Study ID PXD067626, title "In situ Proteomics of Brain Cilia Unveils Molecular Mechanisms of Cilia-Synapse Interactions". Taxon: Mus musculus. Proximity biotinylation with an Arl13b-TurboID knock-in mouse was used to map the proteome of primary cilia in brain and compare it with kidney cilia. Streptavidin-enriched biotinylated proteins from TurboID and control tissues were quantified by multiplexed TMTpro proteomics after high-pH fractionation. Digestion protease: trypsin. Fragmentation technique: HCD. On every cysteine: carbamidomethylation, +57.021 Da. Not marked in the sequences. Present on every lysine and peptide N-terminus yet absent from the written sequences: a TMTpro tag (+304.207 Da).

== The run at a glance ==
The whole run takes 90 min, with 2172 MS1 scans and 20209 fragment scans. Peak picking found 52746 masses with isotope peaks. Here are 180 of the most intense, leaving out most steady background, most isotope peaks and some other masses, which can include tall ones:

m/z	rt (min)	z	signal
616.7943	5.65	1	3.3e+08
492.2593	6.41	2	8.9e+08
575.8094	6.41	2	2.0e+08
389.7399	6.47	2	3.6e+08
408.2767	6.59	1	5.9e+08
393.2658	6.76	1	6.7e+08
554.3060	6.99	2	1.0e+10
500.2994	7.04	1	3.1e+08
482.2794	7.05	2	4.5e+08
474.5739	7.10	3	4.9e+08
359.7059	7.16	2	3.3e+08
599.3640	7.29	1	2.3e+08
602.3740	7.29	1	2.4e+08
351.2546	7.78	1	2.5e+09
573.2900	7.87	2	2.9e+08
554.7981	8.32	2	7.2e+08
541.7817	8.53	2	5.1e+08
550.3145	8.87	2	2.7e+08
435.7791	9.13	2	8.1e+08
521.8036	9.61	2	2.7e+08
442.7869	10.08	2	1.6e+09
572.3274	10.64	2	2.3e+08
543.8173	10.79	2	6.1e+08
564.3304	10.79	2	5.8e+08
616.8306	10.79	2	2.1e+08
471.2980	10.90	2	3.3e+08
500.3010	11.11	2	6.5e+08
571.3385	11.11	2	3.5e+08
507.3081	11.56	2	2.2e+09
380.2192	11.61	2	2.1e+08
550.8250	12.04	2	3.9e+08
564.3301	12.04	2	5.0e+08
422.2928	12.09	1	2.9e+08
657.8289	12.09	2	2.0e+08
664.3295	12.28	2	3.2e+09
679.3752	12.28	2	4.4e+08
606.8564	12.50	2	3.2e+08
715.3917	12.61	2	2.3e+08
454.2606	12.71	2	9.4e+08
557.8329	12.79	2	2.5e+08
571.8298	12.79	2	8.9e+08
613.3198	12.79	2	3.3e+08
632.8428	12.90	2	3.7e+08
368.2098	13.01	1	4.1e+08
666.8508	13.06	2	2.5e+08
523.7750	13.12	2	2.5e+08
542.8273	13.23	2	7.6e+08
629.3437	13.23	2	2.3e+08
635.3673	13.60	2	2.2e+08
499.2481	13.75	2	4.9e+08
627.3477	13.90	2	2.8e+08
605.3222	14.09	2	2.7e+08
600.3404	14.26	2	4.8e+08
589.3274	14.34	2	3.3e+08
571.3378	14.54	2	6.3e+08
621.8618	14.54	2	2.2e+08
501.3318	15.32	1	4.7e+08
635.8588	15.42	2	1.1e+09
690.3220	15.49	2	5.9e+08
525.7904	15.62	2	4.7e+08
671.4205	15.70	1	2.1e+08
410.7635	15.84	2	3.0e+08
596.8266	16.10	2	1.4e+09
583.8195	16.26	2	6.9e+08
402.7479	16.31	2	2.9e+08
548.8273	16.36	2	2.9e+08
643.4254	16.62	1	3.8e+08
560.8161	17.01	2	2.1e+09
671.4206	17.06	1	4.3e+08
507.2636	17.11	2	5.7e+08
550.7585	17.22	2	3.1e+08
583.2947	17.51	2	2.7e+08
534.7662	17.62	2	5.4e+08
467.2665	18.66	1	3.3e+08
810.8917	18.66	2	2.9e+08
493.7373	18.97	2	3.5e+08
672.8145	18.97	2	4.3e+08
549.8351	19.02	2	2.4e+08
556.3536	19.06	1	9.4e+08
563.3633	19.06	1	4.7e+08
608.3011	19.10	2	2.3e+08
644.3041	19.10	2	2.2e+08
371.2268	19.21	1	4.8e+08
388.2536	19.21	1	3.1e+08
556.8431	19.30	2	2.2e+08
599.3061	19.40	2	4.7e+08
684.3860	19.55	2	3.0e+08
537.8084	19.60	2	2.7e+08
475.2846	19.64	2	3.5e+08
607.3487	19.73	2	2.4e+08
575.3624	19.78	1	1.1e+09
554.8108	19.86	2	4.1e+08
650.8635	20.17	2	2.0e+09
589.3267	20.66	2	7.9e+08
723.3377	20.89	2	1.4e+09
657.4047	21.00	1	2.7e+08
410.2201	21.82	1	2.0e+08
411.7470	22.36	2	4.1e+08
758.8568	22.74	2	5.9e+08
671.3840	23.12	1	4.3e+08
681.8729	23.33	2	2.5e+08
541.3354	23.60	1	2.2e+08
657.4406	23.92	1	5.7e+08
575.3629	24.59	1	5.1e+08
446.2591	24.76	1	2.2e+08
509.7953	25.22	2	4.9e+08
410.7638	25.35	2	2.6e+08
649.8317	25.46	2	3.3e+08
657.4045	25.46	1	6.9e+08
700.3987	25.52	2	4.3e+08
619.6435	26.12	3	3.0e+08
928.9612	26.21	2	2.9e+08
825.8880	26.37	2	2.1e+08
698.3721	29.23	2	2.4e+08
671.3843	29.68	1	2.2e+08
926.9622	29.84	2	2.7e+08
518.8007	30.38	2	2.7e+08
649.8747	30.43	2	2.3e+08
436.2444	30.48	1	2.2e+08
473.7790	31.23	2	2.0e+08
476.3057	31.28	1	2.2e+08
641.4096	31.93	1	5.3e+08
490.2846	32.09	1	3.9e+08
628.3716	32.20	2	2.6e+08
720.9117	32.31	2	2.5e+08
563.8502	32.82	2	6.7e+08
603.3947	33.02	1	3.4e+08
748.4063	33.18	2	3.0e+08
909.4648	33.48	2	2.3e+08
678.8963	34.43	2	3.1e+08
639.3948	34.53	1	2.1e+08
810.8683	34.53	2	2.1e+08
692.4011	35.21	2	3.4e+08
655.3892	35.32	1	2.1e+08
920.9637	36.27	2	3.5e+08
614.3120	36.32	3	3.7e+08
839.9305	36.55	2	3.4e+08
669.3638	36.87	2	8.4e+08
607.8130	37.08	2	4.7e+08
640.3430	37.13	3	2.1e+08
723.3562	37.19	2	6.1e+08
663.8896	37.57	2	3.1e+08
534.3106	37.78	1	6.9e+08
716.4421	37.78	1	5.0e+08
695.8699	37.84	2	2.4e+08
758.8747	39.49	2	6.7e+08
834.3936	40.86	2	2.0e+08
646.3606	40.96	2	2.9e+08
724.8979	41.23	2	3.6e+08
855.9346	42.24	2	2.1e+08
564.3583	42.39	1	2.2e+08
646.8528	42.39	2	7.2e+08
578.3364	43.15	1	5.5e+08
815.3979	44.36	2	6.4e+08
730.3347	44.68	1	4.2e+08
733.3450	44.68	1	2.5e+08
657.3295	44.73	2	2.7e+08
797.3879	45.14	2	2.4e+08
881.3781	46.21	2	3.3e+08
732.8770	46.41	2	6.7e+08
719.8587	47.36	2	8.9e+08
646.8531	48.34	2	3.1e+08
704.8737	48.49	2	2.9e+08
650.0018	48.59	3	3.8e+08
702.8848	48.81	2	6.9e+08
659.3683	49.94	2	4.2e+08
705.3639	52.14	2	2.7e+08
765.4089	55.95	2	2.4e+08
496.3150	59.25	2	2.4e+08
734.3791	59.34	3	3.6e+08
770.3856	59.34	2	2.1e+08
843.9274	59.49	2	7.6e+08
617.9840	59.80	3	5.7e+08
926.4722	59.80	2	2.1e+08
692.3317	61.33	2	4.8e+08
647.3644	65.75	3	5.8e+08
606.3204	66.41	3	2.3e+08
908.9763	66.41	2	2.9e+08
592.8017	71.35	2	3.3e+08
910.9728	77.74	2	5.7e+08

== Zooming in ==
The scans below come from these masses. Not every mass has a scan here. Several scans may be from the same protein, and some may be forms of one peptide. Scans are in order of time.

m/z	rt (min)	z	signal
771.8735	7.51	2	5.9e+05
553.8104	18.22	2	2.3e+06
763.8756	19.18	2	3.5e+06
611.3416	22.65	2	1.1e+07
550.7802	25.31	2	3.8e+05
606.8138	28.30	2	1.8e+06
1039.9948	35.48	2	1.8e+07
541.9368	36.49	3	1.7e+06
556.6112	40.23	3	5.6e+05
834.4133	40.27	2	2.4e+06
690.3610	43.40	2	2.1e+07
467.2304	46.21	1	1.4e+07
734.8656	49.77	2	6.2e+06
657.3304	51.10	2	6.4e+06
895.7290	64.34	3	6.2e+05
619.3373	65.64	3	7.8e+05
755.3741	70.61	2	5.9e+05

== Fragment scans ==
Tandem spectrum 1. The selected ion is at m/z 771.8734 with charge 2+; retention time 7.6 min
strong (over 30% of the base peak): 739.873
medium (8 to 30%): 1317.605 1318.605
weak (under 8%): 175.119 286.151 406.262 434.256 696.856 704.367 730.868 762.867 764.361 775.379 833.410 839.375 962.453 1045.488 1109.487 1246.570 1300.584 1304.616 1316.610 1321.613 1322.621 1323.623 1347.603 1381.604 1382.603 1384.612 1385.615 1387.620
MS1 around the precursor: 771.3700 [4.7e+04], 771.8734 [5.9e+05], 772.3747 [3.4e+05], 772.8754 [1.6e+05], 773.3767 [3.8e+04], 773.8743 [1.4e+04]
Candidate sequences:
  EM[+15.9949]EEATASAQR, probable, 90%
From: Vacuolar protein sorting-associated protein 18 homolog (Vps18, Q8R307)
Interpreted peaks:
- y1, 175.119
- y2-17, 286.151
- a1, 406.262
- b1, 434.256
- y7, 704.367
- precursor-64^2, 739.873
- precursor-18^2, 762.867
- b4-64, 775.379
- y8, 833.410
- b4, 839.375
- y9, 962.453
- y10-64, 1045.488
- y10, 1109.487

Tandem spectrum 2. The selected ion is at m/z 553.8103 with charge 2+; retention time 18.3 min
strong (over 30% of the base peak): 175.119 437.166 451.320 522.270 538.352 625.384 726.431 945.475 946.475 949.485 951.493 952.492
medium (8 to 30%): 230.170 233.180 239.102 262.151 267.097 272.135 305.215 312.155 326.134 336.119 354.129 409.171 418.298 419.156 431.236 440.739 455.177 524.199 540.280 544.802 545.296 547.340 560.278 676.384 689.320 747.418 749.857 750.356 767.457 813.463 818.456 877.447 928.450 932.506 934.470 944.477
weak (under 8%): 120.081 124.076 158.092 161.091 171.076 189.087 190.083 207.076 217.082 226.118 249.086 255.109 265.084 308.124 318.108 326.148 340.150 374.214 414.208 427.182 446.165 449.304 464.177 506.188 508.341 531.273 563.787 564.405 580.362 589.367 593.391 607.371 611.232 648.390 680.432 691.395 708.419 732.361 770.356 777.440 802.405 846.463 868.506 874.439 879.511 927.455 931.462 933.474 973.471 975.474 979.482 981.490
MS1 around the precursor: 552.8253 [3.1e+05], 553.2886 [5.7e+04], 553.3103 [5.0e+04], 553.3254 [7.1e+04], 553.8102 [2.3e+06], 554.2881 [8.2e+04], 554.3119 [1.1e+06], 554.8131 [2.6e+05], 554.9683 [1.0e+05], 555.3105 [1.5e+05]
Candidate sequences:
  LEEAANR, probable, 95%
From: Tubulin-specific chaperone C (Tbcc, Q8VCN9)
Interpreted peaks:
- y1-17, 158.092
- y1, 175.119
- y2-17, 272.135
- cleaved tag, 305.215
- y4-17, 414.208
- b1, 418.298
- y4, 431.236
- precursor-18^2, 544.802
- precursor-17^2, 545.296
- b2, 547.340
- y5, 560.278
- a3, 648.390
- b3, 676.384
- y6, 689.320
- b4, 747.418
- b5, 818.456
- b6, 932.506

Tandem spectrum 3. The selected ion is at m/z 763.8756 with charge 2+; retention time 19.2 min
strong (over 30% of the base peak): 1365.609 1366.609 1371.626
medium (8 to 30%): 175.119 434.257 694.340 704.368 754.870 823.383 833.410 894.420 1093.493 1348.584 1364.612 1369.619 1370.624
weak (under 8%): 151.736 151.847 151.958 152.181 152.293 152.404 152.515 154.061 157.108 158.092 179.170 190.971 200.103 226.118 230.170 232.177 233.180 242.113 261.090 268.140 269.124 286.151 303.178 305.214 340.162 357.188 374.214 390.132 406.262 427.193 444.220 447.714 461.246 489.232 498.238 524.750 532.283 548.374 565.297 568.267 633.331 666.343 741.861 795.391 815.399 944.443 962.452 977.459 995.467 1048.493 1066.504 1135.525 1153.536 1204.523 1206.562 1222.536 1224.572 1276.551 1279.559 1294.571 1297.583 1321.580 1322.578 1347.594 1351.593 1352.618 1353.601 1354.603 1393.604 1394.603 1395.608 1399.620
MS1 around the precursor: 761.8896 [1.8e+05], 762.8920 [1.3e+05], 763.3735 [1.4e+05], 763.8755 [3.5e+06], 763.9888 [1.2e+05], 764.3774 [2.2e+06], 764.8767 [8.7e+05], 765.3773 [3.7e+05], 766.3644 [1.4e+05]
Compared with scan 1, this peptide measures about 16.00 Da lighter. Shared peaks include scan 1's b1, y1, y7, y8 and y9. Moved by the same mass: scan 1's b4 to 823.383, y10 to 1093.493.
Candidate sequences:
  EMEEATASAQR, confident, 99%
From: Vacuolar protein sorting-associated protein 18 homolog (Vps18, Q8R307)
Interpreted peaks:
- y1-18, 157.108
- y1-17, 158.092
- y1, 175.119
- y2-17, 286.151
- y2, 303.178
- cleaved tag, 305.214
- y3-17, 357.188
- y3, 374.214
- int MEE, 390.132
- a1, 406.262
- b1, 434.257
- y4-17, 444.220
- y4, 461.246
- y5, 532.283
- b2, 565.297
- y6, 633.331
- a3, 666.343
- b3, 694.340
- y7, 704.368
- precursor-18^2, 754.870
- a4, 795.391
- y8-18, 815.399
- b4, 823.383
- y8, 833.410
- b5, 894.420
- y9-18, 944.443
- y9, 962.452
- b6-18, 977.459
- b6, 995.467
- b7-18, 1048.493
- b7, 1066.504
- y10, 1093.493
- b8-18, 1135.525
- b8, 1153.536
- b9-18, 1206.562
- b9, 1224.572

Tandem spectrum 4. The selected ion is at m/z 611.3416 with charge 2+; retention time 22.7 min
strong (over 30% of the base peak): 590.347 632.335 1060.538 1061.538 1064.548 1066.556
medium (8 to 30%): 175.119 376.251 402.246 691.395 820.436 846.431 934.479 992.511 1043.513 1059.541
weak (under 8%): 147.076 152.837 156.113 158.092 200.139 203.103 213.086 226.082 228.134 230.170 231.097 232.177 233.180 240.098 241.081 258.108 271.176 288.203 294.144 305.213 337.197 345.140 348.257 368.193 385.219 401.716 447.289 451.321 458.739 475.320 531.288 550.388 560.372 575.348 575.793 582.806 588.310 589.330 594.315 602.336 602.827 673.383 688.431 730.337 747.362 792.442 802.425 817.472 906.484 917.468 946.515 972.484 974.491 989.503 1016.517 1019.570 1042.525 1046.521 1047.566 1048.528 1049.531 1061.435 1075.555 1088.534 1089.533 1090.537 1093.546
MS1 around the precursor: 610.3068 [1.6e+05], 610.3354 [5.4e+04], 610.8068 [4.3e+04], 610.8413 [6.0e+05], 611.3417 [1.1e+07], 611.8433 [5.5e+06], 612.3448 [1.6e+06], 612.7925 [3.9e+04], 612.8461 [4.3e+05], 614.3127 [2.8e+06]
Candidate sequences:
  AVDTENIR, confident, 99%
From: Guanine nucleotide-binding protein G(s) subunit alpha isoforms XLas (Gnas, Q6R0H7) (or a close relative)
Interpreted peaks:
- y1-17, 158.092
- y1, 175.119
- int NI-28, 200.139
- int TE-28, 203.103
- int TE-18, 213.086
- int NI, 228.134
- int TE, 231.097
- y2-17, 271.176
- y2, 288.203
- cleaved tag, 305.213
- int TEN, 345.140
- a1, 348.257
- b1, 376.251
- y3-17, 385.219
- y3, 402.246
- b2, 475.320
- y4, 531.288
- b3, 590.347
- precursor-18^2, 602.336
- precursor-17^2, 602.827
- y5, 632.335
- b4-18, 673.383
- b4, 691.395
- y6-17, 730.337
- y6, 747.362
- a5, 792.442
- b5-18, 802.425
- b5, 820.436
- y7, 846.431
- a6, 906.484
- b6, 934.479
- a7, 1019.570
- b7, 1047.566

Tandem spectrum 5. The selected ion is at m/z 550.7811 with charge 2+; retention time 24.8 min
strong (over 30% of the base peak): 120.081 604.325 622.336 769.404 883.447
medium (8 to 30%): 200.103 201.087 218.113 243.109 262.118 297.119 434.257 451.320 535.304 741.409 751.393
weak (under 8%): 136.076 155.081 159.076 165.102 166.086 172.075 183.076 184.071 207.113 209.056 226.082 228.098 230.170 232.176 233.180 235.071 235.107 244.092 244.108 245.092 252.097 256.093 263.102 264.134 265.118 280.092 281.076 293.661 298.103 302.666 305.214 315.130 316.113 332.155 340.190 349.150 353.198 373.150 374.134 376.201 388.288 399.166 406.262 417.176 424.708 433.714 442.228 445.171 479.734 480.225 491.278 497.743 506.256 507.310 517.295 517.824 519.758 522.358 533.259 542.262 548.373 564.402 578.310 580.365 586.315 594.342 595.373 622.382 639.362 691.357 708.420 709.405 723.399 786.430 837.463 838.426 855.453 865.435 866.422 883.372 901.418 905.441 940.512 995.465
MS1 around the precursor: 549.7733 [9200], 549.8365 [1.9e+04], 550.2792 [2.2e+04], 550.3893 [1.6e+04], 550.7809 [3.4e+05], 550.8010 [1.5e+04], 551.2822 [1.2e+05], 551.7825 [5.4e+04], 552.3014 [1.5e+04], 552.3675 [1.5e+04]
Candidate sequences:
  ETSFNQA, probable, 95%
From: Serine/threonine-protein kinase mTOR (Mtor, Q9JLN9)
Interpreted peaks:
- immonium F, 120.081
- y2-18, 200.103
- y2-17, 201.087
- int SF-28, 207.113
- y2, 218.113
- int SF, 235.107
- int NQ, 243.109
- int FN, 262.118
- cleaved tag, 305.214
- y3-17, 315.130
- y3, 332.155
- int SFN, 349.150
- a1, 406.262
- b1, 434.257
- a2, 507.310
- b2-18, 517.295
- b2, 535.304
- precursor-17^2, 542.262
- a3, 594.342
- b3-18, 604.325
- b3, 622.336
- a4, 741.409
- b4-18, 751.393
- b4, 769.404
- a5, 855.453
- b5-18, 865.435
- b5-17, 866.422
- b5, 883.447

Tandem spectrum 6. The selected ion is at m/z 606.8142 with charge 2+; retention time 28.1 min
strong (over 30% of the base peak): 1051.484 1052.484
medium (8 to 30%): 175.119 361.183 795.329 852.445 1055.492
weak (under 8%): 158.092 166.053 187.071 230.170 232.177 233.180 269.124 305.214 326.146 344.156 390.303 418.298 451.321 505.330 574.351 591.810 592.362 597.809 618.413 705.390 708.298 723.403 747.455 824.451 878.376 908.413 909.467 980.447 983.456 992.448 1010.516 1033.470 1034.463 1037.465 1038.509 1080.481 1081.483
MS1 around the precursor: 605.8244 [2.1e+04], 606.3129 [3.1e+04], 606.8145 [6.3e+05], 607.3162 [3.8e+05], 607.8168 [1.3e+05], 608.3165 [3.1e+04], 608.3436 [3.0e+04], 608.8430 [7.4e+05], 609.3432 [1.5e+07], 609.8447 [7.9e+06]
Candidate sequences:
  ISSMEGER, confident, 99%
From: Serine/threonine-protein kinase mTOR (Mtor, Q9JLN9)
Interpreted peaks:
- y1-17, 158.092
- y1, 175.119
- cleaved tag, 305.214
- y3-17, 344.156
- y3, 361.183
- a1, 390.303
- b1, 418.298
- b2, 505.330
- b3-18, 574.351
- b3, 592.362
- precursor-18^2, 597.809
- b4-18, 705.390
- y6, 708.298
- b4, 723.403
- y7, 795.329
- a5, 824.451
- b5, 852.445
- b6, 909.467
- a7, 1010.516
- b7, 1038.509

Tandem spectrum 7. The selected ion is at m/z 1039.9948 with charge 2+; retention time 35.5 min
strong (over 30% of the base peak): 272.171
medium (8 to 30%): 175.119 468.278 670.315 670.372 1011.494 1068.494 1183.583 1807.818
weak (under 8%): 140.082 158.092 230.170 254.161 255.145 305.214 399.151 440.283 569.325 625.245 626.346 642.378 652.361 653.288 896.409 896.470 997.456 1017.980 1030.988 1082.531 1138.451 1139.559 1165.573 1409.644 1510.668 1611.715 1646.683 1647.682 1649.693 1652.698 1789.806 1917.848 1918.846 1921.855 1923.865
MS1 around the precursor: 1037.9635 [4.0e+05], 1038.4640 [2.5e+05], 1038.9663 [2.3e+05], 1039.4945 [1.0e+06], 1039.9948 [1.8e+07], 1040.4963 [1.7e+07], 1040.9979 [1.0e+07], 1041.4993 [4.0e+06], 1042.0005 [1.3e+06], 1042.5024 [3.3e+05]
Candidate sequences:
  YTTPEDATPEPGEDPR, confident, 99%
From: Guanine nucleotide-binding protein G(s) subunit alpha isoforms XLas (Gnas, Q6R0H7)
Interpreted peaks:
- y1-17, 158.092
- y1, 175.119
- y2-18, 254.161
- y2-17, 255.145
- y2, 272.171
- cleaved tag, 305.214
- int PGED, 399.151
- a1, 440.283
- b1, 468.278
- b2, 569.325
- int PEPGED, 625.245
- a3, 642.378
- b3-18, 652.361
- y6-17, 653.288
- y6, 670.315
- b3, 670.372
- y8, 896.409
- b5, 896.470
- y9, 997.456
- b6, 1011.494
- precursor-18^2, 1030.988
- y10, 1068.494
- b7, 1082.531
- b8-18, 1165.573
- b8, 1183.583
- y14, 1510.668
- y15, 1611.715
- b14-18, 1789.806
- b14, 1807.818

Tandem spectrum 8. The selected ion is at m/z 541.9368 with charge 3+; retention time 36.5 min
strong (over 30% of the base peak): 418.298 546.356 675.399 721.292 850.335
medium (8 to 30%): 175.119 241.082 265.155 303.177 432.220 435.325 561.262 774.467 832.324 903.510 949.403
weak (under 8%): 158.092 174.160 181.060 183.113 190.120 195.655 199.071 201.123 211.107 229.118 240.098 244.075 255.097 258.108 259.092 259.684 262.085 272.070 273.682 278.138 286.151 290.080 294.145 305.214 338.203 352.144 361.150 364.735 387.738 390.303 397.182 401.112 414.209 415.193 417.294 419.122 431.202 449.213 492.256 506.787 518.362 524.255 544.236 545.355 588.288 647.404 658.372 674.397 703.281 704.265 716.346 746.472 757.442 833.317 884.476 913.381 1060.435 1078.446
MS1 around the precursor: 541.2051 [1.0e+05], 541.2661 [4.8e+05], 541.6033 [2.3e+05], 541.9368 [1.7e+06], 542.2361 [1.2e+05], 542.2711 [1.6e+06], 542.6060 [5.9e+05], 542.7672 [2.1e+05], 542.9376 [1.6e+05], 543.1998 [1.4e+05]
Candidate sequences:
  LQEVECEEQR, confident, 99%
From: Sorting nexin-1 (Snx1, Q9WV80)
Interpreted peaks:
- y1-17, 158.092
- y1, 175.119
- int EV-28, 201.123
- int EV-18, 211.107
- int EV, 229.118
- int QE-18, 240.098
- int EE-18, 241.082
- int QE, 258.108
- int EE, 259.092
- int EC-28, 262.085
- int EC-18, 272.070
- y2-17, 286.151
- int EC, 290.080
- y2, 303.177
- cleaved tag, 305.214
- y5-18^2, 352.144
- y5^2, 361.150
- a1, 390.303
- int ECE-18, 401.112
- y3-18, 414.209
- y3-17, 415.193
- b1, 418.298
- int ECE, 419.122
- y3, 432.220
- a2, 518.362
- y4-17, 544.236
- b2, 546.356
- y4, 561.262
- a3, 647.404
- b3-17, 658.372
- b3, 675.399
- y5-18, 703.281
- y5-17, 704.265
- y5, 721.292
- a4, 746.472
- b4-17, 757.442
- b4, 774.467
- y6-18, 832.324
- y6, 850.335
- b5, 903.510
- y7, 949.403
- y8-18, 1060.435
- y8, 1078.446

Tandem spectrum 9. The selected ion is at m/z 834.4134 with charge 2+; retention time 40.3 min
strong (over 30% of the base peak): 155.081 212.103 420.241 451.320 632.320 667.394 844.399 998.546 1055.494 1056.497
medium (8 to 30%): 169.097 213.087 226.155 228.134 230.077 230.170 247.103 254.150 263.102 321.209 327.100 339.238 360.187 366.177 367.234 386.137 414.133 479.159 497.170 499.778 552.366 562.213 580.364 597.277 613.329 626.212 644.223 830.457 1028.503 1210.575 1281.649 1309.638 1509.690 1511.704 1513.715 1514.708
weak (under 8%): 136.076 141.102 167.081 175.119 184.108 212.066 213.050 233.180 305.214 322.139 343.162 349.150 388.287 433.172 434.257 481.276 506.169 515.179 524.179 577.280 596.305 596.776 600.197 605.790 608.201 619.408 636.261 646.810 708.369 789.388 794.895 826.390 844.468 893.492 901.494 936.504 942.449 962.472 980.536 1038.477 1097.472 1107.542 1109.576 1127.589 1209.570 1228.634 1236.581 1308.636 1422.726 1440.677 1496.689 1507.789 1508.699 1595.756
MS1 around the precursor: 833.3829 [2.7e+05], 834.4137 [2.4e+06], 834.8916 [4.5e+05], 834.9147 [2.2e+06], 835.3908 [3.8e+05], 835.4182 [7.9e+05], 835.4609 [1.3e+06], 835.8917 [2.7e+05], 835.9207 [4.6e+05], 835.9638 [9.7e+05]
Candidate sequences:
  DPDPDPNPGVINN, confident, 99%
From: Serine/threonine-protein kinase mTOR (Mtor, Q9JLN9)
Interpreted peaks:
- y2-17, 230.077
- y2, 247.103
- int PGV, 254.150
- cleaved tag, 305.214
- y3-17, 343.162
- y3, 360.187
- int PNPG, 366.177
- int PGVI, 367.234
- b1, 420.241
- int PGVIN, 481.276
- y6-17, 596.305
- y6, 613.329
- b3, 632.320
- int PDPDPN, 636.261
- b5-18, 826.390
- b5, 844.399
- b7-17, 1038.477
- b7, 1055.494
- b9, 1209.570
- b10, 1308.636

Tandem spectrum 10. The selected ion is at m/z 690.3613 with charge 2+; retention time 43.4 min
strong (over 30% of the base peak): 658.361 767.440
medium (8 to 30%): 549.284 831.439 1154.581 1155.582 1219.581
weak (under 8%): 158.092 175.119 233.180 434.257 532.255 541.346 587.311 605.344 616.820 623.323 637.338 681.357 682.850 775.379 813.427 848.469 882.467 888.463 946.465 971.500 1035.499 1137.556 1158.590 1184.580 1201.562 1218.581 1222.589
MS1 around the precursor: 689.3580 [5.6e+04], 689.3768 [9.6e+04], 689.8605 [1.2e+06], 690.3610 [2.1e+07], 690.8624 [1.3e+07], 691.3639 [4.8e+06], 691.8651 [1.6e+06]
Candidate sequences:
  EDPELM[+15.9949]LGR, confident, 99%
From: Serine/threonine-protein kinase mTOR (Mtor, Q9JLN9)
Interpreted peaks:
- y1-17, 158.092
- y1, 175.119
- b1, 434.257
- y5-64, 541.346
- b2, 549.284
- y5, 605.344
- precursor-64^2, 658.361
- precursor-18^2, 681.357
- y7-64, 767.440
- b4, 775.379
- y7-18, 813.427
- y7, 831.439
- y8-64, 882.467
- b5, 888.463
- y8, 946.465
- b6-64, 971.500
- b6, 1035.499

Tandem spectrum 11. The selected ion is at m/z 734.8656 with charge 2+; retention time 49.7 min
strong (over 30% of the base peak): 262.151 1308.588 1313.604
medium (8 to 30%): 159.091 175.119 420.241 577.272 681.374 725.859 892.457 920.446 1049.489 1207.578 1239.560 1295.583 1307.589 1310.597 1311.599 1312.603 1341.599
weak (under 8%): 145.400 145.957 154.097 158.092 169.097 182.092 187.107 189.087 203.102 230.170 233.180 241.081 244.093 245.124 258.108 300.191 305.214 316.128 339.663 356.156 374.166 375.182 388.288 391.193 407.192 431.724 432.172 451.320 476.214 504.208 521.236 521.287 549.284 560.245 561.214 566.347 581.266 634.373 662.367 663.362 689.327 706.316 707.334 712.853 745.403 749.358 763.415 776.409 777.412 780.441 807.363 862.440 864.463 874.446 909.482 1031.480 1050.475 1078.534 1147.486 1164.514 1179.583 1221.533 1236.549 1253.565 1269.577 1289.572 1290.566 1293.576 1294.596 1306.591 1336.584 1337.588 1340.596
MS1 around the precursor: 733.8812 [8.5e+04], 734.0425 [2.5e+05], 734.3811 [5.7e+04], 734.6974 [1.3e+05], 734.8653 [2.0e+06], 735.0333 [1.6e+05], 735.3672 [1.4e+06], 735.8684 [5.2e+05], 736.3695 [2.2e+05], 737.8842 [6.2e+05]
Candidate sequences:
  DEITEWESR, confident, 99%
From: Sorting nexin-1 (Snx1, Q9WV80)
Interpreted peaks:
- y1-17, 158.092
- immonium W, 159.091
- y1, 175.119
- y2-17, 245.124
- y2, 262.151
- cleaved tag, 305.214
- y3-17, 374.166
- y3, 391.193
- b1, 420.241
- a2, 521.287
- b2, 549.284
- y4-17, 560.245
- y4, 577.272
- a3, 634.373
- b3, 662.367
- y5, 706.316
- precursor-18^2, 725.859
- b4-18, 745.403
- b4, 763.415
- y6, 807.363
- a5, 864.463
- b5-18, 874.446
- b5, 892.457
- y7, 920.446
- y8-18, 1031.480
- y8, 1049.489
- b6, 1078.534
- a7, 1179.583
- b7, 1207.578

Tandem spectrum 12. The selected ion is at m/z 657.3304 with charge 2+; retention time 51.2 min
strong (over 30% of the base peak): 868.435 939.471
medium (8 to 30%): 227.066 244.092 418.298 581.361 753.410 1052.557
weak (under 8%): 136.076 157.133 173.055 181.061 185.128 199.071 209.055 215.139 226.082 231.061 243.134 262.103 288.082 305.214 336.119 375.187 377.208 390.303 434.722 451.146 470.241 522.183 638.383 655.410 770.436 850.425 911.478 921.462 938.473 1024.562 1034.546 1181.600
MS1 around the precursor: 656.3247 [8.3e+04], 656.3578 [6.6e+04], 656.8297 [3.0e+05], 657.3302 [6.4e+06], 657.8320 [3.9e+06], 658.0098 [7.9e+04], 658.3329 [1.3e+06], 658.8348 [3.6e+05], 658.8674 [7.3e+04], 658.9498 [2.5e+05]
Candidate sequences:
  LYGDDALEN, confident, 99%
From: Exportin-7 (Xpo7, Q9EPK7)
Interpreted peaks:
- immonium Y, 136.076
- int AL-28, 157.133
- int GD, 173.055
- int AL, 185.128
- int LE-28, 215.139
- int DD, 231.061
- int LE, 243.134
- y2-18, 244.092
- y2, 262.103
- int GDD, 288.082
- cleaved tag, 305.214
- int YGD, 336.119
- y3, 375.187
- a1, 390.303
- b1, 418.298
- int YGDD, 451.146
- b2, 581.361
- b3, 638.383
- b4, 753.410
- b5-18, 850.425
- b5, 868.435
- a6, 911.478
- b6-18, 921.462
- b6, 939.471
- a7, 1024.562
- b7-18, 1034.546
- b7, 1052.557
- b8, 1181.600

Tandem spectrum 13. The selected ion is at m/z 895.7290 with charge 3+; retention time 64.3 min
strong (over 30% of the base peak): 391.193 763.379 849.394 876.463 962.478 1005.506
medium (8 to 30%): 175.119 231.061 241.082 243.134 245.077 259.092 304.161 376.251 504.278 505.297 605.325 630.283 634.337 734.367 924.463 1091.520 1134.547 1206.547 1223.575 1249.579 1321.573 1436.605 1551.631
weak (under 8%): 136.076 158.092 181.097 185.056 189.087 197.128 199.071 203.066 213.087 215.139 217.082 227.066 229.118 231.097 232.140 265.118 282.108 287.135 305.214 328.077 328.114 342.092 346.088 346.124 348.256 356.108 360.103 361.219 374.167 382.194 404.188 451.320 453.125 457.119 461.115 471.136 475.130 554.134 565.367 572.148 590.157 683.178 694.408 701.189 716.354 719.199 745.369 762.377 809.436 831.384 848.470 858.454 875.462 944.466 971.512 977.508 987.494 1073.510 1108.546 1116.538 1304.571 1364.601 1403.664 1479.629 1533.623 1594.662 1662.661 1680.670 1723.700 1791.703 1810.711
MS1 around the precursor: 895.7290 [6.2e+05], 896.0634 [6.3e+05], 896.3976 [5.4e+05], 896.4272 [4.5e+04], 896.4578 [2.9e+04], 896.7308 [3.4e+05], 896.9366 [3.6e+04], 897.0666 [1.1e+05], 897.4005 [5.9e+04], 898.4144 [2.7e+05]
Candidate sequences:
  AEEELEEDDDDELDETLSER, confident, 99%
From: Mitochondrial import receptor subunit TOM22 homolog (Tomm22, Q9CPQ3)
Interpreted peaks:
- y1-17, 158.092
- y1, 175.119
- int SE-28, 189.087
- int TL-18, 197.128
- int SE-18, 199.071
- int DD-28, 203.066
- int ET-18, 213.087
- int TL, 215.139
- int SE, 217.082
- int ED-18, 227.066
- int LD, 229.118
- int DD, 231.061
- int ET, 231.097
- int EE-18, 241.082
- int EL, 243.134
- int ED, 245.077
- int EE, 259.092
- y2-17, 287.135
- y2, 304.161
- cleaved tag, 305.214
- int DET-18, 328.114
- int EDD-18, 342.092
- int DDD, 346.088
- int DET, 346.124
- a1, 348.256
- int EDD, 360.103
- y3-17, 374.167
- b1, 376.251
- y3, 391.193
- int DDDD, 461.115
- int EDDD, 475.130
- y4, 504.278
- b2, 505.297
- y5, 605.325
- b3, 634.337
- y6-18, 716.354
- y6, 734.367
- b4-18, 745.369
- b4, 763.379
- y7-18, 831.384
- a5, 848.470
- y7, 849.394
- b5-18, 858.454
- b5, 876.463
- y8-18, 944.466
- y8, 962.478
- a6, 977.508
- b6-18, 987.494
- b6, 1005.506
- y9-18, 1073.510
- y9, 1091.520
- b7-18, 1116.538
- b7, 1134.547
- y10, 1206.547
- b8, 1249.579
- y11, 1321.573
- b9, 1364.601
- y12, 1436.605
- b10, 1479.629
- y13-18, 1533.623
- y13, 1551.631
- b11, 1594.662
- y14-18, 1662.661
- y14, 1680.670
- b12, 1723.700
- y15-18, 1791.703

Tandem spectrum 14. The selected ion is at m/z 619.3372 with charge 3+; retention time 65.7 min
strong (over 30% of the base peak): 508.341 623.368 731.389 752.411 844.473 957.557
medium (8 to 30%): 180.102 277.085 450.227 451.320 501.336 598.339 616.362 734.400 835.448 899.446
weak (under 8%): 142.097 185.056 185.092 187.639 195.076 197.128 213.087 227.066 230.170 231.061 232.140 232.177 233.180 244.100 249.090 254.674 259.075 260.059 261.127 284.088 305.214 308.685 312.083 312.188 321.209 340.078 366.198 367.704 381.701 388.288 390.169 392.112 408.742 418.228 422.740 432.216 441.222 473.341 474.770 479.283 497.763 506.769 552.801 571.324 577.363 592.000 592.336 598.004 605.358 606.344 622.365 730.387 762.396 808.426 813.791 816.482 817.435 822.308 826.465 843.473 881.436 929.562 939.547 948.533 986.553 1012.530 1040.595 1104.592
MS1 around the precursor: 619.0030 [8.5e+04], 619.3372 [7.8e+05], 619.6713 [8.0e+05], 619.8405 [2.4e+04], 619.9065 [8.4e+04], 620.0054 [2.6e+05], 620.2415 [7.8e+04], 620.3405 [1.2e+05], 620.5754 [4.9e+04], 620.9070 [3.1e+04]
Candidate sequences: no peptide assigned

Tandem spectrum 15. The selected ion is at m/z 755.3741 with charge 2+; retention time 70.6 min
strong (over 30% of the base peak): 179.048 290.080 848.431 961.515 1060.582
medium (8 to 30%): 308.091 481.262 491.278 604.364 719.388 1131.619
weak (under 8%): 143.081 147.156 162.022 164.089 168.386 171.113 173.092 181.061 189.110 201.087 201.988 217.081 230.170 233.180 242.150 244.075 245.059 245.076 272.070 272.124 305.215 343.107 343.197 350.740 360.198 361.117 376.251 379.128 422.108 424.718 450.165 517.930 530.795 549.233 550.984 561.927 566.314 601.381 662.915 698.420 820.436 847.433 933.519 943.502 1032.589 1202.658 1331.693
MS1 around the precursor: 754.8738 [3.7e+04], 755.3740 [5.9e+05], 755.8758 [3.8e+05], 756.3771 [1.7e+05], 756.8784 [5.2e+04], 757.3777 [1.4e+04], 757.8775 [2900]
Candidate sequences:
  ADLDELVAAEC, confident, 99%
From: Vacuolar protein sorting-associated protein 18 homolog (Vps18, Q8R307)
Interpreted peaks:
- int AA, 143.081
- int VA, 171.113
- int AE-28, 173.092
- y1, 179.048
- int AE, 201.087
- int DE-28, 217.081
- int VAA, 242.150
- int DE, 245.076
- int AAE, 272.124
- y2-18, 290.080
- cleaved tag, 305.215
- y2, 308.091
- y3-18, 361.117
- b1, 376.251
- y3, 379.128
- y4, 450.165
- b2, 491.278
- y5, 549.233
- b3, 604.364
- b4, 719.388
- a5, 820.436
- b5, 848.431
- a6, 933.519
- b6-18, 943.502
- b6, 961.515
- a7, 1032.589
- b7, 1060.582
- b8, 1131.619
- b9, 1202.658
- b10, 1331.693

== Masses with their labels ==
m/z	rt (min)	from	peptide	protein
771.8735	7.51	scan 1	EM[+15.9949]EEATASAQR	Vps18
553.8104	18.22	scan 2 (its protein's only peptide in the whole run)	LEEAANR	Tbcc (rests on one peptide)
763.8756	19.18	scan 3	EMEEATASAQR	Vps18
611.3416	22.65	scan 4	AVDTENIR	Gnas (or a close relative)
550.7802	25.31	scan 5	ETSFNQA	Mtor
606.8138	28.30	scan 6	ISSMEGER	Mtor
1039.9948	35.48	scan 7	YTTPEDATPEPGEDPR	Gnas
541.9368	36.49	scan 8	LQEVECEEQR	Snx1
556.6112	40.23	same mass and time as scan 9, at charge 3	DPDPDPNPGVINN	Mtor
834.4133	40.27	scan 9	DPDPDPNPGVINN	Mtor
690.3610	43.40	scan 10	EDPELM[+15.9949]LGR	Mtor
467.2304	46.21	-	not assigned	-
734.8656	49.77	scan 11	DEITEWESR	Snx1
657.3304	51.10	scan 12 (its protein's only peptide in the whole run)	LYGDDALEN	Xpo7 (rests on one peptide)
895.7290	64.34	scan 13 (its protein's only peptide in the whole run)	AEEELEEDDDDELDETLSER	Tomm22 (rests on one peptide)
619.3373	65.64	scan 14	not assigned	-
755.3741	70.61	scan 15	ADLDELVAAEC	Vps18

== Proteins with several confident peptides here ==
- Scans 1, 3 and 15: 2 peptides of Vacuolar protein sorting-associated protein 18 homolog (Vps18, Q8R307). These scans cover residues 822-832 and 934-944 of its 973 residues.
- Scans 4 and 7: 2 peptides of Guanine nucleotide-binding protein G(s) subunit alpha isoforms XLas (Gnas, Q6R0H7). These scans cover residues 1057-1072 and 1105-1112 of its 1133 residues. 1 of the peptides could also come from a close relative.
- Scans 5, 6, 9 and 10: 4 peptides of Serine/threonine-protein kinase mTOR (Mtor, Q9JLN9). These scans cover residues 274-281, 785-797, 1472-1480 and 2067-2073 of its 2549 residues.
- Scans 8 and 11: 2 peptides of Sorting nexin-1 (Snx1, Q9WV80). These scans cover residues 313-322 and 451-459 of its 522 residues.